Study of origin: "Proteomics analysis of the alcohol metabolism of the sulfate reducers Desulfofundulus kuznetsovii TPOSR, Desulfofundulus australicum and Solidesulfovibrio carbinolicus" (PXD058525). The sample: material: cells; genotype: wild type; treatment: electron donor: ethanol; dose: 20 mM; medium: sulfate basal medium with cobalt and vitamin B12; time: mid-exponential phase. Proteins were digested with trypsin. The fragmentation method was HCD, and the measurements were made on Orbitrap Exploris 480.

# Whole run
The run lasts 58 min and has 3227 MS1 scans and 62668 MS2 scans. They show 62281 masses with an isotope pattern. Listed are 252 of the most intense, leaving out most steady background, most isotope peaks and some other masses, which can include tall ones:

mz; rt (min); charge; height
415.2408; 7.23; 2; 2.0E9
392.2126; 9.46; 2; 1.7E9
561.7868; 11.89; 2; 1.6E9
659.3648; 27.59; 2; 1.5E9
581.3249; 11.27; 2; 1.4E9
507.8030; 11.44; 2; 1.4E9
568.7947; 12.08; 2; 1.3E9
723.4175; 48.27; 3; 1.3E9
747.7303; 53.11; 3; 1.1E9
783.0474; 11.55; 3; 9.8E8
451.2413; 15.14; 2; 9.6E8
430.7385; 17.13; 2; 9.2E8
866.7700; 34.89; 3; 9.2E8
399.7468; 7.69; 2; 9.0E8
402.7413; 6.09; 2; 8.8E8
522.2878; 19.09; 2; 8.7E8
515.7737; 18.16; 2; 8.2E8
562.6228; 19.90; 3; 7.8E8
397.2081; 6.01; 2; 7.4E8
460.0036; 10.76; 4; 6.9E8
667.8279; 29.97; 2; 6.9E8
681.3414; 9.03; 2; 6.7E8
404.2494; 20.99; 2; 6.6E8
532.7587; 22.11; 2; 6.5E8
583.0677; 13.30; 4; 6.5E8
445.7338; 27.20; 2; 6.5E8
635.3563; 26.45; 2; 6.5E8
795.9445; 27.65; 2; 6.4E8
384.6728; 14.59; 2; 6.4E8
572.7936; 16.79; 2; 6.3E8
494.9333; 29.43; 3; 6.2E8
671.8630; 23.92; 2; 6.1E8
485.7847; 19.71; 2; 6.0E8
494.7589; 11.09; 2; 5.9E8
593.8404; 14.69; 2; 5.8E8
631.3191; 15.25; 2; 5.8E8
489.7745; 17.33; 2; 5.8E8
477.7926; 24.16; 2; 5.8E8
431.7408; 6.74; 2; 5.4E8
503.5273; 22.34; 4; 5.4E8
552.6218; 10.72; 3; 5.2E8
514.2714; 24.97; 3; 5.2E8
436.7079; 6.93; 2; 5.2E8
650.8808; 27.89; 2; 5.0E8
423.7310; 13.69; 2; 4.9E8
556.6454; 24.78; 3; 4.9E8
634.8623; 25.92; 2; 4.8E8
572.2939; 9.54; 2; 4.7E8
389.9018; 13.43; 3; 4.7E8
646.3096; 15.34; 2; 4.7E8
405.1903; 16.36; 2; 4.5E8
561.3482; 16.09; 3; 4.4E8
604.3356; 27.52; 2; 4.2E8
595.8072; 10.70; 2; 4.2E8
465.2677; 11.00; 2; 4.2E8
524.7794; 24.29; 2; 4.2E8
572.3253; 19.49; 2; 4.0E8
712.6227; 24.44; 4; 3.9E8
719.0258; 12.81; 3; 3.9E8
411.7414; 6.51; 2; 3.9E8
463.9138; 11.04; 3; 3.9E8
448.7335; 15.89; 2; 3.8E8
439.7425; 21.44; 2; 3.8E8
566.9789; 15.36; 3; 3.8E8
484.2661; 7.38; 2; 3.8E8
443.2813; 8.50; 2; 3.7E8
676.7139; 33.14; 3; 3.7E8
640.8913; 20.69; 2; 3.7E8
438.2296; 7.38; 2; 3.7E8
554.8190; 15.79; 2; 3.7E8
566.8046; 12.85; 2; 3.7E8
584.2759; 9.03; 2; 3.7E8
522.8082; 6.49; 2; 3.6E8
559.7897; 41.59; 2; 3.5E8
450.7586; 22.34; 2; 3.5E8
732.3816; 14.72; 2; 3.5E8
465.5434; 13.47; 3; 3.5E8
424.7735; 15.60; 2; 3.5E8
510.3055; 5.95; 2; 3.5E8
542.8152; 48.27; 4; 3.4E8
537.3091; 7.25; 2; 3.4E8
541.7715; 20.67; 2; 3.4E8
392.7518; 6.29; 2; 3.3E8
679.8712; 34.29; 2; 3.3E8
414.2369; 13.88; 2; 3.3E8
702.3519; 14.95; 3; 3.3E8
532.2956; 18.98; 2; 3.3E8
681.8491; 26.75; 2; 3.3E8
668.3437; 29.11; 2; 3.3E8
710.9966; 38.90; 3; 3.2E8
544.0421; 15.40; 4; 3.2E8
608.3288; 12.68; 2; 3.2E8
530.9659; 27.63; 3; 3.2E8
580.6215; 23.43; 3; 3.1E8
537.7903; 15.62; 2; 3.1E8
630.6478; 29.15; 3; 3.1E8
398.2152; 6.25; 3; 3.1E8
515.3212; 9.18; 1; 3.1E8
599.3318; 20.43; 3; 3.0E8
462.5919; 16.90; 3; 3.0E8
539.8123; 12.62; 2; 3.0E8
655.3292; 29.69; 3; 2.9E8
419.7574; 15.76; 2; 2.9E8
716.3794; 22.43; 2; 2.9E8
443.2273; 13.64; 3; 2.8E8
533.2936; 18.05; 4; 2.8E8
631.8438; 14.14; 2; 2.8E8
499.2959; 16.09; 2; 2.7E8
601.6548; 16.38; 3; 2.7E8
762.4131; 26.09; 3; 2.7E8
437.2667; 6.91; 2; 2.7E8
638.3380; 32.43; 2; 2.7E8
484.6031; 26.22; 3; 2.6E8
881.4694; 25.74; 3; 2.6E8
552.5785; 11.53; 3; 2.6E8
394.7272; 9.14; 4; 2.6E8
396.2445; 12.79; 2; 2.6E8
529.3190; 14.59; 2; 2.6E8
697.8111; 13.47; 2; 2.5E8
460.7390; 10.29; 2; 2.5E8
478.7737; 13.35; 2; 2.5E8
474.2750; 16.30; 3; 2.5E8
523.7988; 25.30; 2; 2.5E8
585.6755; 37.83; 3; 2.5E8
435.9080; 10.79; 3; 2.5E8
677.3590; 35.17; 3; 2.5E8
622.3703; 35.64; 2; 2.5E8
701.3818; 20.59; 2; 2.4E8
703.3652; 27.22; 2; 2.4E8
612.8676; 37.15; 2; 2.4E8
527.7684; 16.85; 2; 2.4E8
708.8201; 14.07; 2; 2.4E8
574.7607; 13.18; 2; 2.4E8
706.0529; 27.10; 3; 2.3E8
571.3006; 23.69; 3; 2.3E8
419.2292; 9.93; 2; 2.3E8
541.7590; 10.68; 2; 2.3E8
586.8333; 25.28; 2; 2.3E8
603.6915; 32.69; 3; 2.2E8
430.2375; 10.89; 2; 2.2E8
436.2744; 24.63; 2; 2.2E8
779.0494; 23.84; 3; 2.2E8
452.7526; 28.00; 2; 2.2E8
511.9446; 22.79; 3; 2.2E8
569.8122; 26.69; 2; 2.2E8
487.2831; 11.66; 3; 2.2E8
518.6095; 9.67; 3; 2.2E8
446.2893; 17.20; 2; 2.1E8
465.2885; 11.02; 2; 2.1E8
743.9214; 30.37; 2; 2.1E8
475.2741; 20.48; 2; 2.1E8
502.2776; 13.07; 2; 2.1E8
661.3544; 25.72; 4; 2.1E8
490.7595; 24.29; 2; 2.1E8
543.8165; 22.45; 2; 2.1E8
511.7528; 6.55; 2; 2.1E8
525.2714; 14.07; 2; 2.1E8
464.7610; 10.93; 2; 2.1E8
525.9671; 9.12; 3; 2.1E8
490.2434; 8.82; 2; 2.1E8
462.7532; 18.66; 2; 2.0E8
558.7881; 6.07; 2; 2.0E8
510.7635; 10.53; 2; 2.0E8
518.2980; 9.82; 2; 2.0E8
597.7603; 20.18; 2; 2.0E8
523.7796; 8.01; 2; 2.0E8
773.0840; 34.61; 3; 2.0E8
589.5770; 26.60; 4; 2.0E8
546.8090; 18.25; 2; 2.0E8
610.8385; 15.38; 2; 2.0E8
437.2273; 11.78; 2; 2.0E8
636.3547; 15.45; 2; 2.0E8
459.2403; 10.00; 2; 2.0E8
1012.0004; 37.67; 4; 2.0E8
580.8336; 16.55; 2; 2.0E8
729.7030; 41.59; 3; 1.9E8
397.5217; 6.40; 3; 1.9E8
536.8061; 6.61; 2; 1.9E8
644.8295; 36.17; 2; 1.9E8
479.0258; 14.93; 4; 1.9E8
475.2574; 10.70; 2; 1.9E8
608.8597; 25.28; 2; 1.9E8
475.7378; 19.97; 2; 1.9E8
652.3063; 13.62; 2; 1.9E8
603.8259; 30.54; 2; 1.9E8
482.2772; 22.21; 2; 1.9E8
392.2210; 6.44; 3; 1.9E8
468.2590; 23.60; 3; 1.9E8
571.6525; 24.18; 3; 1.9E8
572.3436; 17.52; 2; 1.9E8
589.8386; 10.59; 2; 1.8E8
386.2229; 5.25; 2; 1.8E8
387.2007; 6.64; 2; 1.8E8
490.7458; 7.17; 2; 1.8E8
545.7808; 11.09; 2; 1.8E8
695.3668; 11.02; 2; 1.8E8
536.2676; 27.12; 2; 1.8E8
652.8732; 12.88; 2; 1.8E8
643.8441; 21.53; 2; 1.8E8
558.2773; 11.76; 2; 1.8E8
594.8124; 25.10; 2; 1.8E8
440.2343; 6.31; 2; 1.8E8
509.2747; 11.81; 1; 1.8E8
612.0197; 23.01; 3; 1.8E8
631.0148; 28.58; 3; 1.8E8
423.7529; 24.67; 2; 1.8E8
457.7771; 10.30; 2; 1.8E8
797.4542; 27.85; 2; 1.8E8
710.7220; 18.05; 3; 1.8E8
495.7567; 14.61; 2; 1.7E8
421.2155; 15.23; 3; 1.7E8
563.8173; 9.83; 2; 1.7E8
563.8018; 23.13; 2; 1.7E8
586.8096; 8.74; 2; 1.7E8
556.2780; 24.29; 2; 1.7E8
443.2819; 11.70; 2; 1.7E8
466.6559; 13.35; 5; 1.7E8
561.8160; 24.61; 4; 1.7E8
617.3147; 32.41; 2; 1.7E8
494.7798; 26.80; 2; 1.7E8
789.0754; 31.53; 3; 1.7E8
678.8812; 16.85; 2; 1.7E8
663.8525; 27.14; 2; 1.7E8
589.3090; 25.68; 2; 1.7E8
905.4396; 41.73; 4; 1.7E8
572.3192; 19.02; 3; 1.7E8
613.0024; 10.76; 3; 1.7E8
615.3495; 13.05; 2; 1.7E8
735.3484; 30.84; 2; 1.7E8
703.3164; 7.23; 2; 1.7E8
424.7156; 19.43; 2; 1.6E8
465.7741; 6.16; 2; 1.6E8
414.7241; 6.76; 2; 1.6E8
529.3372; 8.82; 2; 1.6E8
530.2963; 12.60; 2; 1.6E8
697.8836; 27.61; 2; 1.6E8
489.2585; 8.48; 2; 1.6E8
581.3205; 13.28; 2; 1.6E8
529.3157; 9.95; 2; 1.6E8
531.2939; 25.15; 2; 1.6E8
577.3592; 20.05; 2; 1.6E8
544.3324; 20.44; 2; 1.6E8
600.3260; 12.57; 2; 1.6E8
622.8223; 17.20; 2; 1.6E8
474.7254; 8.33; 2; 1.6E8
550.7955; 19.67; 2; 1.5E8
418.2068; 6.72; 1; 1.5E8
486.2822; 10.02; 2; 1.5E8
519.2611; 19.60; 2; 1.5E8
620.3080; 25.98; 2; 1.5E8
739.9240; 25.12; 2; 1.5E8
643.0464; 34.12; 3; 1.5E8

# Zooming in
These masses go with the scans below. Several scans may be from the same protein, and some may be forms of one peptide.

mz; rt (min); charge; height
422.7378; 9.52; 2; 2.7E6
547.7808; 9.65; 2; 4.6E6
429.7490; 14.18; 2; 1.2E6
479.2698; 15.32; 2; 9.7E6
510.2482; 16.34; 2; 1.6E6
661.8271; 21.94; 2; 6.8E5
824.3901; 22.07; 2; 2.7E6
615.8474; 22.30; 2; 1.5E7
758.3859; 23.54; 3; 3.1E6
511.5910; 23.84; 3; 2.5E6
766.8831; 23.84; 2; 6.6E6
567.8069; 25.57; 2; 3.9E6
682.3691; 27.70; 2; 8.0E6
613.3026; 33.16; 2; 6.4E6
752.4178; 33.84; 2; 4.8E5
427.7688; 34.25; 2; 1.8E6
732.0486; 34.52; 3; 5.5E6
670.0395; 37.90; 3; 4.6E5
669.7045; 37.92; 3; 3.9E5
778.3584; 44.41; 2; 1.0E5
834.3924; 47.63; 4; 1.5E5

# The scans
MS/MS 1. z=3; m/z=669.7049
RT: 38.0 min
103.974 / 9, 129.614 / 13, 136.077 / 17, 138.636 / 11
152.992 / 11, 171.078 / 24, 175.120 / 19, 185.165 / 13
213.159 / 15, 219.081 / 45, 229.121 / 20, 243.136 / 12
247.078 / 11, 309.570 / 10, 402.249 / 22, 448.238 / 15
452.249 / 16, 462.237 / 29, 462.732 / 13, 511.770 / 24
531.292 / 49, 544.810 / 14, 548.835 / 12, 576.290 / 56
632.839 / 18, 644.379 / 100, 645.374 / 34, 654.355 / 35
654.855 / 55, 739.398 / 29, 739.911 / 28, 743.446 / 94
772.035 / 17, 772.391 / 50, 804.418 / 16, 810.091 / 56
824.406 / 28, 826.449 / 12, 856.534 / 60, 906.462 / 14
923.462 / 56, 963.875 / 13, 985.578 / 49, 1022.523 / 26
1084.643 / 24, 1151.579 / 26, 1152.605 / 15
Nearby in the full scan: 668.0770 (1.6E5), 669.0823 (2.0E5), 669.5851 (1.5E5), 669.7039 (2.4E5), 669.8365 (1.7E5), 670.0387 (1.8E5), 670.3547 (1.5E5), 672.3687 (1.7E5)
Possible identities: {"KHSVAEDGVVEIVLENLR": "confident"}
Peak annotations:
| m/z | ion |
|---|---|
| 175.120 | y(1) |
| 402.249 | y(3) |
| 531.292 | y(4) |
| 644.379 | y(5) |
| 743.446 | y(6) |
| 856.534 | y(7) |
| 985.578 | y(8) |
| 1084.643 | y(9) |
| 824.406 | b(8) |
| 923.462 | b(9) |
| 462.237 | b(9)^2 |
| 511.770 | b(10)^2 |
| 1151.579 | b(11) |
| 576.290 | b(11)^2 |
| 632.839 | b(12)^2 |
| 185.165 | int. IV-CO |
| 213.159 | int. IV |
| 229.121 | int. VE |
| 243.136 | int. EI |

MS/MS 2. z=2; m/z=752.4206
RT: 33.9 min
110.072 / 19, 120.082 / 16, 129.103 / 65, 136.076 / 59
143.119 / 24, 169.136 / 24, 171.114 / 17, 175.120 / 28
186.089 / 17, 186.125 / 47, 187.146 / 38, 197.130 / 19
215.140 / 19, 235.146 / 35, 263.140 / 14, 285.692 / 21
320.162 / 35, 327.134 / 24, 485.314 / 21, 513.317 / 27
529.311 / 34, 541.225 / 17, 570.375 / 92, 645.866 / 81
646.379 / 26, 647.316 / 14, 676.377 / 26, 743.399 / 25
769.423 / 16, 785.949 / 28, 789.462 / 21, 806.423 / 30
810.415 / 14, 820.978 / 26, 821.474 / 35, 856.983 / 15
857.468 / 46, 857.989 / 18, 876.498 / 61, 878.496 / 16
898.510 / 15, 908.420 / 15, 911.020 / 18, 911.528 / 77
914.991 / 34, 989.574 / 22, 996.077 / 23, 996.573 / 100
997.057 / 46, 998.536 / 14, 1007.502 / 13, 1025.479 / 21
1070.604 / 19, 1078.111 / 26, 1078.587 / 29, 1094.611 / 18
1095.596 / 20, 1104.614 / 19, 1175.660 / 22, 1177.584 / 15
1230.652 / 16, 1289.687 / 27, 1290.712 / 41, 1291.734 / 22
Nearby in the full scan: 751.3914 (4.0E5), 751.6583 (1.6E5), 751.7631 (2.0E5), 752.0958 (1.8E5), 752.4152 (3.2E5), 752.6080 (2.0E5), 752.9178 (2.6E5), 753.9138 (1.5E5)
Possible identities: {"TLNADISLFPVSAR": "confident"}
Peak annotations:
| m/z | ion |
|---|---|
| 175.120 | y(1) |
| 529.311 | y(5) |
| 676.377 | y(6) |
| 789.462 | y(7) |
| 876.498 | y(8) |
| 989.574 | y(9) |
| 1104.614 | y(10) |
| 1175.660 | y(11) |
| 1289.687 | y(12) |
| 215.140 | b(2) |
| 197.130 | b(2)-H2O |
| 187.146 | a(2) |
| 743.399 | precursor-H2O^2 |
| 120.082 | Imm-F |

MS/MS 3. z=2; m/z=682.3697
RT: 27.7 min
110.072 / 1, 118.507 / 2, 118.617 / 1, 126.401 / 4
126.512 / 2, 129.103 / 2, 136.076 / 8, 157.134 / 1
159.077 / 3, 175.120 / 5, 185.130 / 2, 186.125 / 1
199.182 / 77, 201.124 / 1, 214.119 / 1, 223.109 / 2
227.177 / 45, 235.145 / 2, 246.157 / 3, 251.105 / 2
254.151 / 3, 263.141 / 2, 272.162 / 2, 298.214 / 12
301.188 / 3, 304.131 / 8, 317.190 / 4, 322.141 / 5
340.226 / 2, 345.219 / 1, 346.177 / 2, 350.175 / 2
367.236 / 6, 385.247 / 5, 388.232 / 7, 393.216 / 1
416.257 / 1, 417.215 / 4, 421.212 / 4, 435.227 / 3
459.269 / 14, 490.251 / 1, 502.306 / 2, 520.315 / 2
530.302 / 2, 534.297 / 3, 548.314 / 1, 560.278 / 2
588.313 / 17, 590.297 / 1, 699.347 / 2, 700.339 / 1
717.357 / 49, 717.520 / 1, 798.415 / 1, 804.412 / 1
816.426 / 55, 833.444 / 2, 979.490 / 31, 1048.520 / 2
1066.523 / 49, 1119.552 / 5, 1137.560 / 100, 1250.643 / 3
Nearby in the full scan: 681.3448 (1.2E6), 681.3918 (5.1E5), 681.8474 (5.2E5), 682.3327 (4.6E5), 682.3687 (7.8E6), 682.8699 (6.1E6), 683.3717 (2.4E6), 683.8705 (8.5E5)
Possible identities: {"LIASYVEEAAAAR": "confident"}
Peak annotations:
| m/z | ion |
|---|---|
| 175.120 | y(1) |
| 246.157 | y(2) |
| 388.232 | y(4) |
| 459.269 | y(5) |
| 588.313 | y(6) |
| 717.357 | y(7) |
| 816.426 | y(8) |
| 979.490 | y(9) |
| 490.251 | y(9)^2 |
| 1066.523 | y(10) |
| 1137.560 | y(11) |
| 1250.643 | y(12) |
| 227.177 | b(2) |
| 298.214 | b(3) |
| 385.247 | b(4) |
| 548.314 | b(5) |
| 699.347 | y(7)-H2O |
| 350.175 | y(7)-H2O^2 |
| 798.415 | y(8)-H2O |
| 1048.520 | y(10)-H2O |
| 1119.552 | y(11)-H2O |
| 560.278 | y(11)-H2O^2 |
| 367.236 | b(4)-H2O |
| 530.302 | b(5)-H2O |
| 199.182 | a(2) |
| 520.315 | a(5) |
| 157.134 | int. IA-CO |
| 159.077 | int. AS |
| 185.130 | int. IA |
| 214.119 | int. AAA |
| 223.109 | int. SY-CO |
| 235.145 | int. YV-CO |
| 251.105 | int. SY |
| 254.151 | int. IAS-H2O |
| 263.141 | int. YV |
| 272.162 | int. IAS |
| 304.131 | int. ASY-H2O |
| 322.141 | int. ASY |
| 421.212 | int. ASYV |
| 435.227 | int. IASY |
| 136.076 | Imm-Y |

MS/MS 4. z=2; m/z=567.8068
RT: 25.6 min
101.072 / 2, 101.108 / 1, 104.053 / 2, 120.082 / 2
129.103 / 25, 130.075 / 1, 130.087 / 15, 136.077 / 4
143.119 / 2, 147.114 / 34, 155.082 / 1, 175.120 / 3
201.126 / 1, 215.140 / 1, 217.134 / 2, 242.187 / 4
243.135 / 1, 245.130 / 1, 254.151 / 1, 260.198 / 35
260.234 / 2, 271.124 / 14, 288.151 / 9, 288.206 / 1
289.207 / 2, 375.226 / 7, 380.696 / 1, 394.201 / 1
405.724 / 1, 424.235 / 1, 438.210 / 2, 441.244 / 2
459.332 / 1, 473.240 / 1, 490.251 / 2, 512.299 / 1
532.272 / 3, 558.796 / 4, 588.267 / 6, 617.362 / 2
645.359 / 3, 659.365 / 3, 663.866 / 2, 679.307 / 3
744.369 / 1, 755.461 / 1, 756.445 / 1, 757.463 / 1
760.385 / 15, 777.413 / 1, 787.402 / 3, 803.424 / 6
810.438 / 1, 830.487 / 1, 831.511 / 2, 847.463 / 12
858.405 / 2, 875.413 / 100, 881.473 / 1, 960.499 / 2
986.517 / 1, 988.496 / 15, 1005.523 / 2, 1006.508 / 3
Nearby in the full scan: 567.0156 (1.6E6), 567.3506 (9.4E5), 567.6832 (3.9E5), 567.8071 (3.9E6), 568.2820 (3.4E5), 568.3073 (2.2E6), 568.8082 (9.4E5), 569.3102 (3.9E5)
Possible identities: {"MRPFLDDLK": "confident"}
Peak annotations:
| m/z | ion |
|---|---|
| 147.114 | y(1) |
| 260.198 | y(2) |
| 375.226 | y(3) |
| 490.251 | y(4) |
| 847.463 | y(7) |
| 424.235 | y(7)^2 |
| 288.151 | b(2) |
| 532.272 | b(4) |
| 645.359 | b(5) |
| 760.385 | b(6) |
| 380.696 | b(6)^2 |
| 875.413 | b(7) |
| 438.210 | b(7)^2 |
| 988.496 | b(8) |
| 129.103 | y(1)-H2O |
| 130.087 | y(1)-NH3 |
| 242.187 | y(2)-H2O |
| 271.124 | b(2)-NH3 |
| 617.362 | a(5) |
| 960.499 | a(8) |
| 558.796 | precursor-H2O^2 |
| 217.134 | int. PF-CO |
| 245.130 | int. PF |
| 473.240 | int. PFLD |
| 588.267 | int. PFLDD |
| 101.108 | Imm-K |
| 104.053 | Imm-M |
| 120.082 | Imm-F |

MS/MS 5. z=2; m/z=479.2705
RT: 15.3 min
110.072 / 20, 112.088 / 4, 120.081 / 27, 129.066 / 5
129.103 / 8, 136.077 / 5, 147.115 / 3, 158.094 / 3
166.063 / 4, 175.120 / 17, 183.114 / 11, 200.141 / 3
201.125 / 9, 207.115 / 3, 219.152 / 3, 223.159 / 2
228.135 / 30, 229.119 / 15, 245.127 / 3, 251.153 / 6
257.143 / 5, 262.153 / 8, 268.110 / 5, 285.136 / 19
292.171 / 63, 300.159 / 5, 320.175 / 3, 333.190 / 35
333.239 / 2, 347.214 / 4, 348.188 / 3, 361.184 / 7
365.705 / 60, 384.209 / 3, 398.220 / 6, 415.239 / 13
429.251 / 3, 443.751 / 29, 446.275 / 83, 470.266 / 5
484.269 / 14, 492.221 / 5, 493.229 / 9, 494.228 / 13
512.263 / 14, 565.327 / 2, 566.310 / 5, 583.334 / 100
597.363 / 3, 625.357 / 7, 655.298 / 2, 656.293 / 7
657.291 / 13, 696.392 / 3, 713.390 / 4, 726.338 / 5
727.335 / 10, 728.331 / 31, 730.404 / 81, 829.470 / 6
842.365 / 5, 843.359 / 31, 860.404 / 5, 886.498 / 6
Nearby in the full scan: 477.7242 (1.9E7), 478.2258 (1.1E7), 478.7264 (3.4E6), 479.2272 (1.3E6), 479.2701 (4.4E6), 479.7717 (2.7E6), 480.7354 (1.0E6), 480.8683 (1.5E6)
Possible identities: {"AGVFHLASR": "confident"}
Peak annotations:
| m/z | ion |
|---|---|
| 175.120 | y(1) |
| 262.153 | y(2) |
| 333.190 | y(3) |
| 446.275 | y(4) |
| 583.334 | y(5) |
| 292.171 | y(5)^2 |
| 730.404 | y(6) |
| 365.705 | y(6)^2 |
| 829.470 | y(7) |
| 415.239 | y(7)^2 |
| 886.498 | y(8) |
| 443.751 | y(8)^2 |
| 129.066 | b(2) |
| 228.135 | b(3) |
| 512.263 | b(5) |
| 696.392 | b(7) |
| 158.094 | y(1)-NH3 |
| 245.127 | y(2)-NH3 |
| 429.251 | y(4)-NH3 |
| 565.327 | y(5)-H2O |
| 566.310 | y(5)-NH3 |
| 200.141 | a(3) |
| 484.269 | a(5) |
| 470.266 | precursor-H2O^2 |
| 223.159 | int. HL-CO |
| 251.153 | int. HL |
| 257.143 | int. FH-CO |
| 285.136 | int. FH |
| 398.220 | int. FHL |
| 110.072 | Imm-H |
| 112.088 | Imm-R-NH3 |
| 120.081 | Imm-F |

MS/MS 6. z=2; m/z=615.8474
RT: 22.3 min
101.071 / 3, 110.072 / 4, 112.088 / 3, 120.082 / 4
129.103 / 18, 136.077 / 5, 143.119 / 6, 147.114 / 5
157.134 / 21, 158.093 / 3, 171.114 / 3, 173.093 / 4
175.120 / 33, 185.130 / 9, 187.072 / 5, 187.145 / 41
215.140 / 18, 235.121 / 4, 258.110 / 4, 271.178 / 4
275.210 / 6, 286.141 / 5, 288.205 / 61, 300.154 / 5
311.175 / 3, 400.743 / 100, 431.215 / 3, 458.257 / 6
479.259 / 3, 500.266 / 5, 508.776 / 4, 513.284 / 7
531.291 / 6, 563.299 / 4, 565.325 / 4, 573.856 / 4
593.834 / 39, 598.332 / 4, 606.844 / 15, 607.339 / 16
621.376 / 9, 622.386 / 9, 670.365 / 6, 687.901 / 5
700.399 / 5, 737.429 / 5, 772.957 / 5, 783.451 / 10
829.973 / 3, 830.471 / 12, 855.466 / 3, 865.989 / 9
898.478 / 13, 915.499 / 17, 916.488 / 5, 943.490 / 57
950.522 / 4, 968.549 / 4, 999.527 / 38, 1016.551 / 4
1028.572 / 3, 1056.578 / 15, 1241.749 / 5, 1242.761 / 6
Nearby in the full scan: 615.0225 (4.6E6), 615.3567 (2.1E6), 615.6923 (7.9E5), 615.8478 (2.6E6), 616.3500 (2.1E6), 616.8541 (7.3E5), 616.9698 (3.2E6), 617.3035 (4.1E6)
Possible identities: {"TLTDLRNELR": "confident"}
Peak annotations:
| m/z | ion |
|---|---|
| 175.120 | y(1) |
| 288.205 | y(2) |
| 531.291 | y(4) |
| 400.743 | y(6)^2 |
| 915.499 | y(7) |
| 458.257 | y(7)^2 |
| 1016.551 | y(8) |
| 508.776 | y(8)^2 |
| 565.325 | y(9)^2 |
| 215.140 | b(2) |
| 431.215 | b(4) |
| 700.399 | b(6) |
| 943.490 | b(8) |
| 1056.578 | b(9) |
| 158.093 | y(1)-NH3 |
| 271.178 | y(2)-NH3 |
| 513.284 | y(4)-H2O |
| 670.365 | y(5)-NH3 |
| 783.451 | y(6)-NH3 |
| 898.478 | y(7)-NH3 |
| 999.527 | y(8)-NH3 |
| 500.266 | y(8)-NH3^2 |
| 187.145 | a(2) |
| 1028.572 | a(9) |
| 606.844 | precursor-H2O^2 |
| 607.339 | precursor-NH3^2 |
| 112.088 | Imm-R-NH3 |

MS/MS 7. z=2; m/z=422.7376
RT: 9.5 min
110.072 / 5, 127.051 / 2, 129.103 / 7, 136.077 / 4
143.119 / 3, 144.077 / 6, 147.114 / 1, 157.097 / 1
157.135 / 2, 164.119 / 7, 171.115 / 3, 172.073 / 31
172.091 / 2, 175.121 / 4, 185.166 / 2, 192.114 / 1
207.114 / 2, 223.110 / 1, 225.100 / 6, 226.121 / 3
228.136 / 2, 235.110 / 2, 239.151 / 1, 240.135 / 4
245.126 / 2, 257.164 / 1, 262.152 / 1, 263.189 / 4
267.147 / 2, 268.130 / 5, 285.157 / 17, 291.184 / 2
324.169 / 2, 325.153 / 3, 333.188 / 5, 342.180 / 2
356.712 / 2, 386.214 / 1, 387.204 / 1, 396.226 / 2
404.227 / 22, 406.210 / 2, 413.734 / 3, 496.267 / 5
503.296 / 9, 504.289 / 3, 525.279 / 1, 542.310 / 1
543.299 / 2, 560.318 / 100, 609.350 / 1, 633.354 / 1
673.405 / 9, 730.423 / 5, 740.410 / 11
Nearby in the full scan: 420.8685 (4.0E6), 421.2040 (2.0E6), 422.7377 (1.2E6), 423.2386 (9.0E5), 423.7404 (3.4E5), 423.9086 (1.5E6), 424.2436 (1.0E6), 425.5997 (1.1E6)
Possible identities: {"NGIGVAASR": "confident"}
Peak annotations:
| m/z | ion |
|---|---|
| 175.121 | y(1) |
| 262.152 | y(2) |
| 333.188 | y(3) |
| 404.227 | y(4) |
| 503.296 | y(5) |
| 560.318 | y(6) |
| 673.405 | y(7) |
| 730.423 | y(8) |
| 172.073 | b(2) |
| 285.157 | b(3) |
| 342.180 | b(4) |
| 245.126 | y(2)-NH3 |
| 386.214 | y(4)-H2O |
| 387.204 | y(4)-NH3 |
| 542.310 | y(6)-H2O |
| 356.712 | y(8)-H2O^2 |
| 267.147 | b(3)-H2O |
| 268.130 | b(3)-NH3 |
| 324.169 | b(4)-H2O |
| 325.153 | b(4)-NH3 |
| 144.077 | a(2) |
| 257.164 | a(3) |
| 413.734 | precursor-H2O^2 |
| 129.103 | int. GV-CO |
| 143.119 | int. GI-CO |
| 157.097 | int. GV |
| 171.115 | int. GI |
| 228.136 | int. GIG |

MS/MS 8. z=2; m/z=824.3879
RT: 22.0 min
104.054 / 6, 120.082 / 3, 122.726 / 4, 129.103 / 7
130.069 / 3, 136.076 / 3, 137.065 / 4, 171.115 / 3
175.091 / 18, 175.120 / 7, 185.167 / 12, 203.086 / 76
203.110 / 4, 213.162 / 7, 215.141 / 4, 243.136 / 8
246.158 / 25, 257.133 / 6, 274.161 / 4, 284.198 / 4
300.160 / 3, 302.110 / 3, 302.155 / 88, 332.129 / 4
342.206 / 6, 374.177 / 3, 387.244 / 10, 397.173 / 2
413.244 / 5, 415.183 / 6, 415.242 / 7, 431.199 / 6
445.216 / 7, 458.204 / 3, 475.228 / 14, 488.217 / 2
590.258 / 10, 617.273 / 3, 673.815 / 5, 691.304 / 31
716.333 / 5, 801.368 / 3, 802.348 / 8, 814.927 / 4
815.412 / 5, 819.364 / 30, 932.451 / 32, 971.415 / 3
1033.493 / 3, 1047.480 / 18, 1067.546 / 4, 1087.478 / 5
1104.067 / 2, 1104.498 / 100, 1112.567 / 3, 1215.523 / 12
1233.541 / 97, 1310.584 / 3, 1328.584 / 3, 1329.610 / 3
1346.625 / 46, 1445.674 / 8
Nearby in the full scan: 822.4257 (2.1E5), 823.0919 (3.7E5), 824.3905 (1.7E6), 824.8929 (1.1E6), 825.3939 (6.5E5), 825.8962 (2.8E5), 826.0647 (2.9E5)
Possible identities: {"MAVIEGDLQTDNDAR": "confident"}
Peak annotations:
| m/z | ion |
|---|---|
| 175.120 | y(1) |
| 246.158 | y(2) |
| 475.228 | y(4) |
| 590.258 | y(5) |
| 691.304 | y(6) |
| 819.364 | y(7) |
| 932.451 | y(8) |
| 1047.480 | y(9) |
| 1104.498 | y(10) |
| 1233.541 | y(11) |
| 617.273 | y(11)^2 |
| 1346.625 | y(12) |
| 673.815 | y(12)^2 |
| 203.086 | b(2) |
| 302.155 | b(3) |
| 415.242 | b(4) |
| 716.333 | b(7) |
| 458.204 | y(4)-NH3 |
| 1087.478 | y(10)-NH3 |
| 1215.523 | y(11)-H2O |
| 1329.610 | y(12)-NH3 |
| 175.091 | a(2) |
| 274.161 | a(3) |
| 387.244 | a(4) |
| 171.115 | int. AV |
| 185.167 | int. VI-CO |
| 213.162 | int. VI |
| 215.141 | int. IE-CO |
| 243.136 | int. IE |
| 284.198 | int. AVI |
| 300.160 | int. IEG |
| 342.206 | int. VIE |
| 413.244 | int. AVIE |
| 415.183 | int. IEGD |
| 104.054 | Imm-M |

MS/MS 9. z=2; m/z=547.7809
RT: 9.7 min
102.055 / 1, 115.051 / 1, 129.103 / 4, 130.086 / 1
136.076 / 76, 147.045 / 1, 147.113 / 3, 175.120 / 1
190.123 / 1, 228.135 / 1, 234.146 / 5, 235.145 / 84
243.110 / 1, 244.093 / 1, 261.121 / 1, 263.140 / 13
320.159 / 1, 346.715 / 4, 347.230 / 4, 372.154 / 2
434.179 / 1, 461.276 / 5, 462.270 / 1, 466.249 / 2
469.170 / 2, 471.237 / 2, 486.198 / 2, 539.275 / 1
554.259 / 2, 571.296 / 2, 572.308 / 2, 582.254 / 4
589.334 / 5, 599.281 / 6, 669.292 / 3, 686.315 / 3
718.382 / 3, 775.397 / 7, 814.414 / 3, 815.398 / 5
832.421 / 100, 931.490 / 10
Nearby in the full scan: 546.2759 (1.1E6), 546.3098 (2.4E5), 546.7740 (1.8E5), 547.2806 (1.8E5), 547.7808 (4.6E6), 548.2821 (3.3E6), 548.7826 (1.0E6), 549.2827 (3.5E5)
Possible identities: {"YVGGEQNLSK": "confident"}
Peak annotations:
| m/z | ion |
|---|---|
| 147.113 | y(1) |
| 234.146 | y(2) |
| 347.230 | y(3) |
| 461.276 | y(4) |
| 589.334 | y(5) |
| 718.382 | y(6) |
| 775.397 | y(7) |
| 832.421 | y(8) |
| 931.490 | y(9) |
| 466.249 | y(9)^2 |
| 263.140 | b(2) |
| 320.159 | b(3) |
| 129.103 | y(1)-H2O |
| 130.086 | y(1)-NH3 |
| 572.308 | y(5)-NH3 |
| 814.414 | y(8)-H2O |
| 815.398 | y(8)-NH3 |
| 235.145 | a(2) |
| 115.051 | int. GG |
| 228.135 | int. NL |
| 243.110 | int. QN |
| 244.093 | int. GGE |
| 372.154 | int. EQN |
| 102.055 | Imm-E |
| 136.076 | Imm-Y |

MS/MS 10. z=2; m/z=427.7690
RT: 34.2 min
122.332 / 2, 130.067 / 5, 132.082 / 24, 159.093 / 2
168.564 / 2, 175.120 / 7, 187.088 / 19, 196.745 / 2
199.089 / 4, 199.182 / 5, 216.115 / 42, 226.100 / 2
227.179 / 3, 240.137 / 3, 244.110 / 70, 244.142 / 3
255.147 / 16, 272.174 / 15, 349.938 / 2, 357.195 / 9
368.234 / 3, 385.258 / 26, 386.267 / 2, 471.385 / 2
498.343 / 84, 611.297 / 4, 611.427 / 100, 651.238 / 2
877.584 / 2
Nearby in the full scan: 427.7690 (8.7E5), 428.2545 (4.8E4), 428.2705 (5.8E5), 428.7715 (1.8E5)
Possible identities: {"GWLLLPR": "confident"}
Peak annotations:
| m/z | ion |
|---|---|
| 175.120 | y(1) |
| 272.174 | y(2) |
| 385.258 | y(3) |
| 498.343 | y(4) |
| 611.427 | y(5) |
| 244.110 | b(2) |
| 357.195 | b(3) |
| 255.147 | y(2)-NH3 |
| 368.234 | y(3)-NH3 |
| 226.100 | b(2)-H2O |
| 216.115 | a(2) |
| 199.182 | int. LL-CO |
| 227.179 | int. LL |
| 159.093 | Imm-W |

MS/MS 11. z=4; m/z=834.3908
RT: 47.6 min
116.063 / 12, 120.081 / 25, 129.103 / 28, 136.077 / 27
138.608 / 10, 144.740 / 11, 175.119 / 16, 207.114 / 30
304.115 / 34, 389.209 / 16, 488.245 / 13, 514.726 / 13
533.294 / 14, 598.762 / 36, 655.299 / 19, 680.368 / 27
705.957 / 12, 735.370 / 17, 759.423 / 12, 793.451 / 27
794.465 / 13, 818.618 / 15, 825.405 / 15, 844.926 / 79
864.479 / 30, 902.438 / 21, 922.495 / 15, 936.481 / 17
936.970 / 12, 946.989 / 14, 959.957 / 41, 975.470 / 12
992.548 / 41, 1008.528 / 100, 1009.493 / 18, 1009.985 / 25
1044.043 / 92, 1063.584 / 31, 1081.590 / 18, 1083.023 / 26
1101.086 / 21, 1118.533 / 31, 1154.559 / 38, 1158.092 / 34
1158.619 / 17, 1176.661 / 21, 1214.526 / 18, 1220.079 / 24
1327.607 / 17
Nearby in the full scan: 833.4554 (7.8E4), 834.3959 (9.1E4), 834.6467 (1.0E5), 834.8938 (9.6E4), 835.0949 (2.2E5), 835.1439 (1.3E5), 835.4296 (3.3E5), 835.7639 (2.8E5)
Possible identities: {"AYEEGYAIMAAFVDDPAAYWREHGIAFDR": "probable"}
Peak annotations:
| m/z | ion |
|---|---|
| 175.119 | y(1) |
| 844.926 | y(14)^2 |
| 902.438 | y(15)^2 |
| 959.957 | y(16)^2 |
| 1009.493 | y(17)^2 |
| 1083.023 | y(18)^2 |
| 1118.533 | y(19)^2 |
| 207.114 | a(2) |
| 120.081 | Imm-F |
| 136.077 | Imm-Y |

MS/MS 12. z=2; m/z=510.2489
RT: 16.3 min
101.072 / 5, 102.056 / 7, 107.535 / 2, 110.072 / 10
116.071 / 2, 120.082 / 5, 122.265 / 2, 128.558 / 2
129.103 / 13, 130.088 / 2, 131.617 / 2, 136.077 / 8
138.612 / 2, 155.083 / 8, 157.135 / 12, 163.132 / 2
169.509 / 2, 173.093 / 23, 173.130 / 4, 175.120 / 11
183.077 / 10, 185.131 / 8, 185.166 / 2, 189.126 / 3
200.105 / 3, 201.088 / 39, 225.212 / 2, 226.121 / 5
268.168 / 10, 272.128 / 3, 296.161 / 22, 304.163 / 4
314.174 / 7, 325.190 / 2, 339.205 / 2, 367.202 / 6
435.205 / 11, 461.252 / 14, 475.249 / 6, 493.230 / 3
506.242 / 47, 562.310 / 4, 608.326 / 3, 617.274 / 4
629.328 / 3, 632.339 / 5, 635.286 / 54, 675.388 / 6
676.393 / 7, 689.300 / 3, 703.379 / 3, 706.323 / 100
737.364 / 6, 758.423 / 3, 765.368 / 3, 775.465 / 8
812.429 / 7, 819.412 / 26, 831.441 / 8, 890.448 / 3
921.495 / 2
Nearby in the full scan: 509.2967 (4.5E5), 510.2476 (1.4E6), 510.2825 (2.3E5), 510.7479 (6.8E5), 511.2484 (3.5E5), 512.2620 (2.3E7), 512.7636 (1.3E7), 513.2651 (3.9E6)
Possible identities: {"EAIAEAMER": "confident"}
Peak annotations:
| m/z | ion |
|---|---|
| 175.120 | y(1) |
| 304.163 | y(2) |
| 435.205 | y(3) |
| 506.242 | y(4) |
| 635.286 | y(5) |
| 706.323 | y(6) |
| 819.412 | y(7) |
| 890.448 | y(8) |
| 201.088 | b(2) |
| 314.174 | b(3) |
| 617.274 | y(5)-H2O |
| 689.300 | y(6)-NH3 |
| 183.077 | b(2)-H2O |
| 296.161 | b(3)-H2O |
| 367.202 | b(4)-H2O |
| 102.056 | a(1) |
| 173.093 | a(2) |
| 157.135 | int. AI-CO |
| 185.131 | int. AI |
| 272.128 | int. AEA |

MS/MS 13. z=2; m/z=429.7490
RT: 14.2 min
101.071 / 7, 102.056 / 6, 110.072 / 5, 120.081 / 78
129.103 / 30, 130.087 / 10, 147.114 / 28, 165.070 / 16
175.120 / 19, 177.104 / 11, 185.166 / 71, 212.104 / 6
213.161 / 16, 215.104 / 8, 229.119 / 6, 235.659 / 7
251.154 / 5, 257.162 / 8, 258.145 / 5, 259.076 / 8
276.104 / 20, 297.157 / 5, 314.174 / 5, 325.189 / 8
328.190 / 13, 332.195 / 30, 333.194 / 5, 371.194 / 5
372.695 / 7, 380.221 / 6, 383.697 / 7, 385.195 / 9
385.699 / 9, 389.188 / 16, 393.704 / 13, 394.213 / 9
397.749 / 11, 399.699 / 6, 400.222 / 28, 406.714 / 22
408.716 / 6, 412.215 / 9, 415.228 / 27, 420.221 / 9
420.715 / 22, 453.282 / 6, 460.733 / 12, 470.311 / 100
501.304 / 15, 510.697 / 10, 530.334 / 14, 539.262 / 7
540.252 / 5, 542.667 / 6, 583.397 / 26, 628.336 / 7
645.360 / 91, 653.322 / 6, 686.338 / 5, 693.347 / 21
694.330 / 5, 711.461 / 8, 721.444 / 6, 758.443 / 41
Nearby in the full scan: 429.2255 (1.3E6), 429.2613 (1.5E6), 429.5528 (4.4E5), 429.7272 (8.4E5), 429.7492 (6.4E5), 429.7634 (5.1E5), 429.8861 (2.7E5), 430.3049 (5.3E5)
Possible identities: {"M[+15.9949]QIPVVR": "possible"}
Peak annotations:
| m/z | ion |
|---|---|
| 175.120 | y(1) |
| 470.311 | y(4) |
| 235.659 | y(4)^2 |
| 583.397 | y(5) |
| 711.461 | y(6) |
| 276.104 | b(2) |
| 389.188 | b(3) |
| 257.162 | y(2)-NH3 |
| 453.282 | y(4)-NH3 |
| 212.104 | b(2)-CH4SO |
| 259.076 | b(2)-NH3 |
| 325.189 | b(3)-CH4SO |
| 397.749 | precursor-CH4SO^2 |
| 101.071 | Imm-Q |
Likely co-fragmented peptide: VLDVVGQK (2+, m/z 429.26): y(1) 147.114, b(2) 213.161, b(3) 328.190, y(3) 332.195, y(5) 530.334, y(6) 645.360, y(7) 758.443

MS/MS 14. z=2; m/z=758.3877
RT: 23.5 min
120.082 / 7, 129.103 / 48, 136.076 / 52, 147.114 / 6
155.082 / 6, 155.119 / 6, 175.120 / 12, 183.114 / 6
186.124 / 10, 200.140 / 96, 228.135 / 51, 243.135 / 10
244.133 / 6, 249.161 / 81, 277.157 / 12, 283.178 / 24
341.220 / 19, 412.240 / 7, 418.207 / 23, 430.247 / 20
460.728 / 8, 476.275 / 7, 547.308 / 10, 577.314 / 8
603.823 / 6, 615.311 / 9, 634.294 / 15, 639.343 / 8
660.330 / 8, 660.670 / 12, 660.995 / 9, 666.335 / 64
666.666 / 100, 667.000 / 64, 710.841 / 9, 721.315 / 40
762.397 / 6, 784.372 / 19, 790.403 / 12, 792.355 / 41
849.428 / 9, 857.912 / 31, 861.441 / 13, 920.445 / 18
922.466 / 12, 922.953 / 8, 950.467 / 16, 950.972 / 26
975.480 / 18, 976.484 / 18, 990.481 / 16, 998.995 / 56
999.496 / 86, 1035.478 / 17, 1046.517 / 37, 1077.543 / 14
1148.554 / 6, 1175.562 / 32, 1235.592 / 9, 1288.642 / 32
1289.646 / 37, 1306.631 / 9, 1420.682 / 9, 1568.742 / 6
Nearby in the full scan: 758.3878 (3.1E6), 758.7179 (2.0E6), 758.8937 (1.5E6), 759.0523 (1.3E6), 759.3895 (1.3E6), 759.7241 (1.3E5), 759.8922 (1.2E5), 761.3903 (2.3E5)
Possible identities: {"NILEANANEASELK": "confident"}
Peak annotations:
| m/z | ion |
|---|---|
| 147.114 | y(1) |
| 476.275 | y(4) |
| 547.308 | y(5) |
| 790.403 | y(7) |
| 861.441 | y(8) |
| 975.480 | y(9) |
| 1046.517 | y(10) |
| 1175.562 | y(11) |
| 1288.642 | y(12) |
| 228.135 | b(2) |
| 341.220 | b(3) |
| 129.103 | y(1)-H2O |
| 200.140 | a(2) |
| 976.484 | y(9) M+1 |
| 1289.646 | y(12) M+1 |
Likely co-fragmented peptide: YIPGKFFNASLDKASTDNER (3+, m/z 758.38): y(1) 175.120, b(2) 277.157, y(3) 418.207, y(6) 721.315, y(7) 792.355, y(8) 920.445, y(9) 1035.478, y(10) 1148.554, y(11) 1235.592, y(12) 1306.631, y(13) 1420.682

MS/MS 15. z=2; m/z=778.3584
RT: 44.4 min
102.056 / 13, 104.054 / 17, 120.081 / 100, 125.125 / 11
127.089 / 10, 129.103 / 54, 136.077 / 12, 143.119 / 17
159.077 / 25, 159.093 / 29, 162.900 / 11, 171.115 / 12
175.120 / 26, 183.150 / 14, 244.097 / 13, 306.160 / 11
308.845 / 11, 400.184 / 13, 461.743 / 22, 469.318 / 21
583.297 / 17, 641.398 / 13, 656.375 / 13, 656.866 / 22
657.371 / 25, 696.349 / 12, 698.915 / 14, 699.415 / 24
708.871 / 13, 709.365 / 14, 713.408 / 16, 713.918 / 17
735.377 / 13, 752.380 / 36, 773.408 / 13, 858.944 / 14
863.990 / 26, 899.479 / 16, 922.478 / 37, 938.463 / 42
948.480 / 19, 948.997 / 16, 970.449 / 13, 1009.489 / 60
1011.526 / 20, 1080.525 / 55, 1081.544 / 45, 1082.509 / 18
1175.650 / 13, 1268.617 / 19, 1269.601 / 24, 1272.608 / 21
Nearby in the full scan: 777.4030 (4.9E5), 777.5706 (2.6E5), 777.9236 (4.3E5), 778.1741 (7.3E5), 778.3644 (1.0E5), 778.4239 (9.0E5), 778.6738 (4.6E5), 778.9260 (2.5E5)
Possible identities: {"TGEGMAAWYDWLR": "confident"}
Peak annotations:
| m/z | ion |
|---|---|
| 175.120 | y(1) |
| 752.380 | y(5) |
| 938.463 | y(6) |
| 1009.489 | y(7) |
| 1080.525 | y(8) |
| 1268.617 | y(10) |
| 159.077 | b(2) |
| 102.056 | Imm-E |
| 104.054 | Imm-M |
| 136.077 | Imm-Y |
| 159.093 | Imm-W |
Likely co-fragmented peptide: KVQITAQEKGDLIMIGIGGFSPLEGFMTK (4+, m/z 777.92): b(4) 469.318, y(5) 583.297, b(6) 641.398, y(8) 922.478

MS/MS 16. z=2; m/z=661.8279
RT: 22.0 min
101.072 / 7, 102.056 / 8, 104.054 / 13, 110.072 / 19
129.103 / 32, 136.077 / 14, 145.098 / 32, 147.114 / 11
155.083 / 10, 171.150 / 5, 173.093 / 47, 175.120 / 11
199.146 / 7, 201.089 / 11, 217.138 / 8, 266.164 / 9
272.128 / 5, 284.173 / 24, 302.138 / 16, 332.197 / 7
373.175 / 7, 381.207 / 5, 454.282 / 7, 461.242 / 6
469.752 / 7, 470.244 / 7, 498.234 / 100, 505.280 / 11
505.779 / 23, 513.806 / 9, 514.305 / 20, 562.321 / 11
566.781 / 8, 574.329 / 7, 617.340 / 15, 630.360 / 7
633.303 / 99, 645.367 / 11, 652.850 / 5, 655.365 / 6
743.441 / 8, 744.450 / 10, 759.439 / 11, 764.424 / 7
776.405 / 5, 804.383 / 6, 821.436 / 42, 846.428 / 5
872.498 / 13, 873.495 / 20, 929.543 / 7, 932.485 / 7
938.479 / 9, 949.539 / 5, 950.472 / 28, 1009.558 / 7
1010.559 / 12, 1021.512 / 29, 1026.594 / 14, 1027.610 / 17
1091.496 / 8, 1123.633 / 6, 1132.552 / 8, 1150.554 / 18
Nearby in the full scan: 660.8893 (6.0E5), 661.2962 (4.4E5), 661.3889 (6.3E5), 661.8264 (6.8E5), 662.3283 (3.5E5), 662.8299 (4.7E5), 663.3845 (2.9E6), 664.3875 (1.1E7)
Possible identities: no confident match

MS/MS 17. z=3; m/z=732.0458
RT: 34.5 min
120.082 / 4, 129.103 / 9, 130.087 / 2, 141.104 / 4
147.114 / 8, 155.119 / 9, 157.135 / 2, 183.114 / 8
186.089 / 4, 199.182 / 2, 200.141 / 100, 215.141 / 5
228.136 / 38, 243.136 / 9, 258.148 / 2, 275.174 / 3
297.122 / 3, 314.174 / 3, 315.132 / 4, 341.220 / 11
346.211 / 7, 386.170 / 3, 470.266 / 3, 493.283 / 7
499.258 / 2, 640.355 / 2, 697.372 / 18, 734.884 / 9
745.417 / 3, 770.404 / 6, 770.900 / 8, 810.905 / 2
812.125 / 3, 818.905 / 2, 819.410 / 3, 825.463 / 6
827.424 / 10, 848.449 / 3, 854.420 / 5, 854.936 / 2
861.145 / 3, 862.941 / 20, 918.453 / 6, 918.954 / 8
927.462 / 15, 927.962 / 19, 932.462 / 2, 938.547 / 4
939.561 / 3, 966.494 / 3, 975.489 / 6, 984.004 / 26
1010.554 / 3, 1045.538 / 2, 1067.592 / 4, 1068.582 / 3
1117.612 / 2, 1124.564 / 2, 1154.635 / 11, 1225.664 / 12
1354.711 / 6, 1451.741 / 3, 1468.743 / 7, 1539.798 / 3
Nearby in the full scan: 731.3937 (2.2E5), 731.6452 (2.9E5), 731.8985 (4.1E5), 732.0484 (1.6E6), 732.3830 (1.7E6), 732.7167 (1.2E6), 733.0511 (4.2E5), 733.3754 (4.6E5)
Relative to scan 14, this peptide measures about 678.35 Da heavier. The peaks in common include scan 14's b(2), b(3) and y(1). Moved by the same mass: that scan's y(4) to 1154.635 (y(10) here), y(5) to 1225.664 (y(11) here), y(7) to 1468.743 (y(13) here), y(8) to 1539.798 (y(14) here).
Possible identities: {"NILEANANEASELKGFFAQK": "confident"}
Peak annotations:
| m/z | ion |
|---|---|
| 147.114 | y(1) |
| 275.174 | y(2) |
| 346.211 | y(3) |
| 493.283 | y(4) |
| 640.355 | y(5) |
| 697.372 | y(6) |
| 825.463 | y(7) |
| 938.547 | y(8) |
| 1067.592 | y(9) |
| 1154.635 | y(10) |
| 1225.664 | y(11) |
| 1354.711 | y(12) |
| 1468.743 | y(13) |
| 734.884 | y(13)^2 |
| 1539.798 | y(14) |
| 770.404 | y(14)^2 |
| 827.424 | y(15)^2 |
| 862.941 | y(16)^2 |
| 927.462 | y(17)^2 |
| 984.004 | y(18)^2 |
| 228.136 | b(2) |
| 341.220 | b(3) |
| 470.266 | b(4) |
| 129.103 | y(1)-H2O |
| 130.087 | y(1)-NH3 |
| 258.148 | y(2)-NH3 |
| 1451.741 | y(13)-NH3 |
| 818.905 | y(15)-NH3^2 |
| 854.420 | y(16)-NH3^2 |
| 918.453 | y(17)-H2O^2 |
| 918.954 | y(17)-NH3^2 |
| 975.489 | y(18)-NH3^2 |
| 200.141 | a(2) |
| 186.089 | int. AN |
| 215.141 | int. LE-CO |
| 243.136 | int. LE |
| 297.122 | int. EAN-H2O |
| 314.174 | int. LEA |
| 315.132 | int. EAN |
| 386.170 | int. EANA |
| 120.082 | Imm-F |
| 770.900 | y(14)^2 M+1 |
| 819.410 | y(15)-NH3^2 M+1 |
| 927.962 | y(17)^2 M+1 |

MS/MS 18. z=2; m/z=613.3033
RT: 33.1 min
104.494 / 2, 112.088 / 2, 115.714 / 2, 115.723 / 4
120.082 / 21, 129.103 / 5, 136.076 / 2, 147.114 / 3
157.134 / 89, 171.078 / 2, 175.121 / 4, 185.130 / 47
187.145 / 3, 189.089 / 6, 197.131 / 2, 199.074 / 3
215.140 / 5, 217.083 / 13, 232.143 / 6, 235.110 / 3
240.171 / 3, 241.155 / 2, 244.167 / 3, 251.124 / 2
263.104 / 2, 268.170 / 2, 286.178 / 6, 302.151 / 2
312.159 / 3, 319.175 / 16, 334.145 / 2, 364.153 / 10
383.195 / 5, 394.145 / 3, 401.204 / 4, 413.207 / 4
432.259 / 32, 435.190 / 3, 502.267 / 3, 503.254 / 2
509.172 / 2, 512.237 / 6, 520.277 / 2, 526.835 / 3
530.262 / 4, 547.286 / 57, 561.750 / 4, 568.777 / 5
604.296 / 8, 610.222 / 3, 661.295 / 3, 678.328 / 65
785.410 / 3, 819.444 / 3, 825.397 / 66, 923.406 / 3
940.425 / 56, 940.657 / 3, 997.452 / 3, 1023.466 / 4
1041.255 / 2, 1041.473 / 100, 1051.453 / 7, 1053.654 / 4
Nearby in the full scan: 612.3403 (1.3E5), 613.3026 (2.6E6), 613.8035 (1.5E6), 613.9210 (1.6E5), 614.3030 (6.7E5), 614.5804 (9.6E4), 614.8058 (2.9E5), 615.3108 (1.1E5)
Possible identities: {"ALTDFMDISGR": "confident"}
Peak annotations:
| m/z | ion |
|---|---|
| 175.121 | y(1) |
| 232.143 | y(2) |
| 319.175 | y(3) |
| 432.259 | y(4) |
| 547.286 | y(5) |
| 678.328 | y(6) |
| 825.397 | y(7) |
| 413.207 | y(7)^2 |
| 940.425 | y(8) |
| 1041.473 | y(9) |
| 185.130 | b(2) |
| 286.178 | b(3) |
| 401.204 | b(4) |
| 302.151 | y(3)-NH3 |
| 923.406 | y(8)-NH3 |
| 1023.466 | y(9)-H2O |
| 512.237 | y(9)-H2O^2 |
| 568.777 | y(10)-H2O^2 |
| 268.170 | b(3)-H2O |
| 383.195 | b(4)-H2O |
| 530.262 | b(5)-H2O |
| 157.134 | a(2) |
| 604.296 | precursor-H2O^2 |
| 187.145 | int. LT-CO |
| 189.089 | int. TD-CO |
| 197.131 | int. LT-H2O |
| 199.074 | int. TD-H2O |
| 215.140 | int. LT |
| 217.083 | int. TD |
| 235.110 | int. DF-CO |
| 263.104 | int. DF |
| 364.153 | int. TDF |
| 394.145 | int. DFM |
| 509.172 | int. DFMD |
| 112.088 | Imm-R-NH3 |
| 120.082 | Imm-F |

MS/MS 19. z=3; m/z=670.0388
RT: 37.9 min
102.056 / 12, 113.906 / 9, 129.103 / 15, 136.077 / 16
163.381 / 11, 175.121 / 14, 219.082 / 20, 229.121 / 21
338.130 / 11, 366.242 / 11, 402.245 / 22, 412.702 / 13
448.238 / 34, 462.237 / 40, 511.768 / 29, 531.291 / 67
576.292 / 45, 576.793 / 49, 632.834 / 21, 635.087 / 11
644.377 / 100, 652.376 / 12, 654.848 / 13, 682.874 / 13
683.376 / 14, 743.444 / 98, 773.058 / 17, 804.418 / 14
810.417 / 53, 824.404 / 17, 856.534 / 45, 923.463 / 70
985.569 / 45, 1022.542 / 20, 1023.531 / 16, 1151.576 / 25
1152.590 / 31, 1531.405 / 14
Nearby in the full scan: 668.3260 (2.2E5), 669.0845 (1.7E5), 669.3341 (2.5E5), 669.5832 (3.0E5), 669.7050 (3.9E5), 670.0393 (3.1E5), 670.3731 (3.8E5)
Possible identities: {"KHSVAEDGVVEIVLENLR picked at isotope +1": "confident"}
Peak annotations:
| m/z | ion |
|---|---|
| 175.121 | y(1) |
| 402.245 | y(3) |
| 531.291 | y(4) |
| 644.377 | y(5) |
| 743.444 | y(6) |
| 856.534 | y(7) |
| 985.569 | y(8) |
| 824.404 | b(8) |
| 412.702 | b(8)^2 |
| 923.463 | b(9) |
| 462.237 | b(9)^2 |
| 1022.542 | b(10) |
| 511.768 | b(10)^2 |
| 1151.576 | b(11) |
| 576.292 | b(11)^2 |
| 632.834 | b(12)^2 |
| 229.121 | int. VE |
| 102.056 | Imm-E |
| 576.793 | b(11)^2 M+1 |

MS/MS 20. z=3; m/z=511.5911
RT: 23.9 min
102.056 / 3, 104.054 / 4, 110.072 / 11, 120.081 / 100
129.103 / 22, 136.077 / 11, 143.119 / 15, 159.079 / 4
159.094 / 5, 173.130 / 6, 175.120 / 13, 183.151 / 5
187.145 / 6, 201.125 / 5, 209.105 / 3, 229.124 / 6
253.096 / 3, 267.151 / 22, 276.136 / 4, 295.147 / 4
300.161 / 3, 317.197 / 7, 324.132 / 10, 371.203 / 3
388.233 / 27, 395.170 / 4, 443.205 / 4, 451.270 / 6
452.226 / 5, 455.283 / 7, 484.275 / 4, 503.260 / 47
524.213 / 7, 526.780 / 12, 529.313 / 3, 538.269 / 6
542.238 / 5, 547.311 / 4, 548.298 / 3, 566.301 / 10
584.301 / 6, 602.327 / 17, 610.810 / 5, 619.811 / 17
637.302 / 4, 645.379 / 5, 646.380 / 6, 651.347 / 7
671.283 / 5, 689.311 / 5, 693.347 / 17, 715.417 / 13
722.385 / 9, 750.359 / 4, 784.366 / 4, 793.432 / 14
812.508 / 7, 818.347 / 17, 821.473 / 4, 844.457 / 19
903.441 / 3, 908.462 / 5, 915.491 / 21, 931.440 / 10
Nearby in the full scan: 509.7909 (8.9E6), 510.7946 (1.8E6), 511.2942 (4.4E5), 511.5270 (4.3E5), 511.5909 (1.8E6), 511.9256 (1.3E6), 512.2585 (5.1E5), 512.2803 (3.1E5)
Possible identities: {"FFADHAELVDAAAR": "confident"}
Peak annotations:
| m/z | ion |
|---|---|
| 175.120 | y(1) |
| 317.197 | y(3) |
| 388.233 | y(4) |
| 503.260 | y(5) |
| 602.327 | y(6) |
| 715.417 | y(7) |
| 844.457 | y(8) |
| 915.491 | y(9) |
| 526.780 | y(10)^2 |
| 584.301 | y(11)^2 |
| 619.811 | y(12)^2 |
| 693.347 | y(13)^2 |
| 295.147 | b(2) |
| 689.311 | b(6) |
| 818.347 | b(7) |
| 931.440 | b(8) |
| 300.161 | y(3)-NH3 |
| 371.203 | y(4)-NH3 |
| 610.810 | y(12)-H2O^2 |
| 671.283 | b(6)-H2O |
| 267.151 | a(2) |
| 903.441 | a(8) |
| 209.105 | int. HA |
| 253.096 | int. DH |
| 324.132 | int. ADH |
| 395.170 | int. ADHA |
| 102.056 | Imm-E |
| 110.072 | Imm-H |
| 120.081 | Imm-F |

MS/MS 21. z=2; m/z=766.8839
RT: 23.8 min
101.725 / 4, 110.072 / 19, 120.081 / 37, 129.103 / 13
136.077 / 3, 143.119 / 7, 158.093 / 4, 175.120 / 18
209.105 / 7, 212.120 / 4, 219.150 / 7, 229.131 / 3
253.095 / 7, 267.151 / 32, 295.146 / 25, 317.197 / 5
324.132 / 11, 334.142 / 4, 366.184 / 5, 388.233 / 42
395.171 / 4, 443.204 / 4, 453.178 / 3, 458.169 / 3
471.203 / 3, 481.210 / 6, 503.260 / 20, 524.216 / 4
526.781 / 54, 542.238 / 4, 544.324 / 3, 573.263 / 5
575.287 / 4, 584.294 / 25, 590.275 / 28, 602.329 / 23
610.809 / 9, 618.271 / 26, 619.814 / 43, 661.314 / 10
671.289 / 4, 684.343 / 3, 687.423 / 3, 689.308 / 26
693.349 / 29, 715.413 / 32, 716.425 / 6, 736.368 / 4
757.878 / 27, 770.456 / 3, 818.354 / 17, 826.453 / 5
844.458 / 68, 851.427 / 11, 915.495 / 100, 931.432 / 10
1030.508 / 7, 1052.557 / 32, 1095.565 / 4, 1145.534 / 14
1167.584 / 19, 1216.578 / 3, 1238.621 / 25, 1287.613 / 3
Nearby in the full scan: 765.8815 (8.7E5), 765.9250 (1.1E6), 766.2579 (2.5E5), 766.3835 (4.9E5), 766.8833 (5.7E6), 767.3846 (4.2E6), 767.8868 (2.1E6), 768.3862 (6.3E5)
Same neutral mass as scan 20, in a different charge state and at about the same time. Shared peaks include that scan's y(6), y(7), y(8), y(9), y(10)^2, y(11)^2, y(12)^2 and y(13)^2.
Possible identities: {"FFADHAELVDAAAR": "confident"}
Peak annotations:
| m/z | ion |
|---|---|
| 175.120 | y(1) |
| 317.197 | y(3) |
| 388.233 | y(4) |
| 503.260 | y(5) |
| 602.329 | y(6) |
| 715.413 | y(7) |
| 844.458 | y(8) |
| 915.495 | y(9) |
| 1052.557 | y(10) |
| 526.781 | y(10)^2 |
| 1167.584 | y(11) |
| 584.294 | y(11)^2 |
| 1238.621 | y(12) |
| 619.814 | y(12)^2 |
| 693.349 | y(13)^2 |
| 295.146 | b(2) |
| 366.184 | b(3) |
| 481.210 | b(4) |
| 618.271 | b(5) |
| 689.308 | b(6) |
| 818.354 | b(7) |
| 931.432 | b(8) |
| 1030.508 | b(9) |
| 1145.534 | b(10) |
| 1216.578 | b(11) |
| 1287.613 | b(12) |
| 158.093 | y(1)-NH3 |
| 229.131 | y(2)-NH3 |
| 826.453 | y(8)-H2O |
| 575.287 | y(11)-H2O^2 |
| 610.809 | y(12)-H2O^2 |
| 684.343 | y(13)-H2O^2 |
| 267.151 | a(2) |
| 590.275 | a(5) |
| 661.314 | a(6) |
| 757.878 | precursor-H2O^2 |
| 209.105 | int. HA |
| 253.095 | int. DH |
| 324.132 | int. ADH |
| 334.142 | int. FAD |
| 395.171 | int. ADHA |
| 453.178 | int. DHAE |
| 471.203 | int. FADH |
| 110.072 | Imm-H |
| 120.081 | Imm-F |

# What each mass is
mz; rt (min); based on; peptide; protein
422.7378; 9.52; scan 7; NGIGVAASR; Rossmann fold nucleotide-binding protein (A0A4P6HMD9)
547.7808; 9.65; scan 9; YVGGEQNLSK; Rossmann fold nucleotide-binding protein (A0A4P6HMD9)
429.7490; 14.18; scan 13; M[+15.9949]QIPVVR (uncertain); hypB, if the peptide is right
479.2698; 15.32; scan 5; AGVFHLASR; Rossmann fold nucleotide-binding protein (A0A4P6HMD9)
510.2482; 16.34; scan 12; EAIAEAMER; Rossmann fold nucleotide-binding protein (A0A4P6HMD9)
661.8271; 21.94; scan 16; no label; -
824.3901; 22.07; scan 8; MAVIEGDLQTDNDAR; hypB
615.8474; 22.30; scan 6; TLTDLRNELR; hypB
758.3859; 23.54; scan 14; NILEANANEASELK; hypB
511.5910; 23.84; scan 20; FFADHAELVDAAAR; gmhA
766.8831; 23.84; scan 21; FFADHAELVDAAAR; gmhA
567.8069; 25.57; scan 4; MRPFLDDLK; Rossmann fold nucleotide-binding protein (A0A4P6HMD9)
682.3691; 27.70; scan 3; LIASYVEEAAAAR; gmhA
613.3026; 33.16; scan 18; ALTDFMDISGR; Rossmann fold nucleotide-binding protein (A0A4P6HMD9)
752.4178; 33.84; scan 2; TLNADISLFPVSAR; hypB
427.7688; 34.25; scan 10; GWLLLPR; Rossmann fold nucleotide-binding protein (A0A4P6HMD9)
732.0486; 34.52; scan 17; NILEANANEASELKGFFAQK; hypB
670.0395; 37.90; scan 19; KHSVAEDGVVEIVLENLR picked at isotope +1; Rossmann fold nucleotide-binding protein (A0A4P6HMD9)
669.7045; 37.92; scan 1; KHSVAEDGVVEIVLENLR; Rossmann fold nucleotide-binding protein (A0A4P6HMD9)
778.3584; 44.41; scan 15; TGEGMAAWYDWLR; hypB
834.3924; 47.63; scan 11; AYEEGYAIMAAFVDDPAAYWREHGIAFDR; Rossmann fold nucleotide-binding protein (A0A4P6HMD9)

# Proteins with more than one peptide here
- Scans 1, 4, 5, 7, 9, 10, 11, 12, 18 and 19: 9 peptides of Rossmann fold nucleotide-binding protein (C3Y92_14410, A0A4P6HMD9, Solidesulfovibrio carbinolicus). These scans cover residues 60-70, 141-174, 242-250, 398-416, 435-443 and 701-729 of its 755 residues.
- Scans 2, 6, 8, 14, 15 and 17: 6 peptides of Hydrogenase accessory protein HypB (hypB, A0A4P6HM00, Solidesulfovibrio carbinolicus). These scans cover residues 8-27, 49-73 and 184-210 of its 220 residues. Scan 13 may belong here too.
- Scans 3, 20 and 21: 2 peptides of Phosphoheptose isomerase (gmhA, A0A4P6I450, Solidesulfovibrio carbinolicus). These scans cover residues 8-20 and 23-36 of its 204 residues.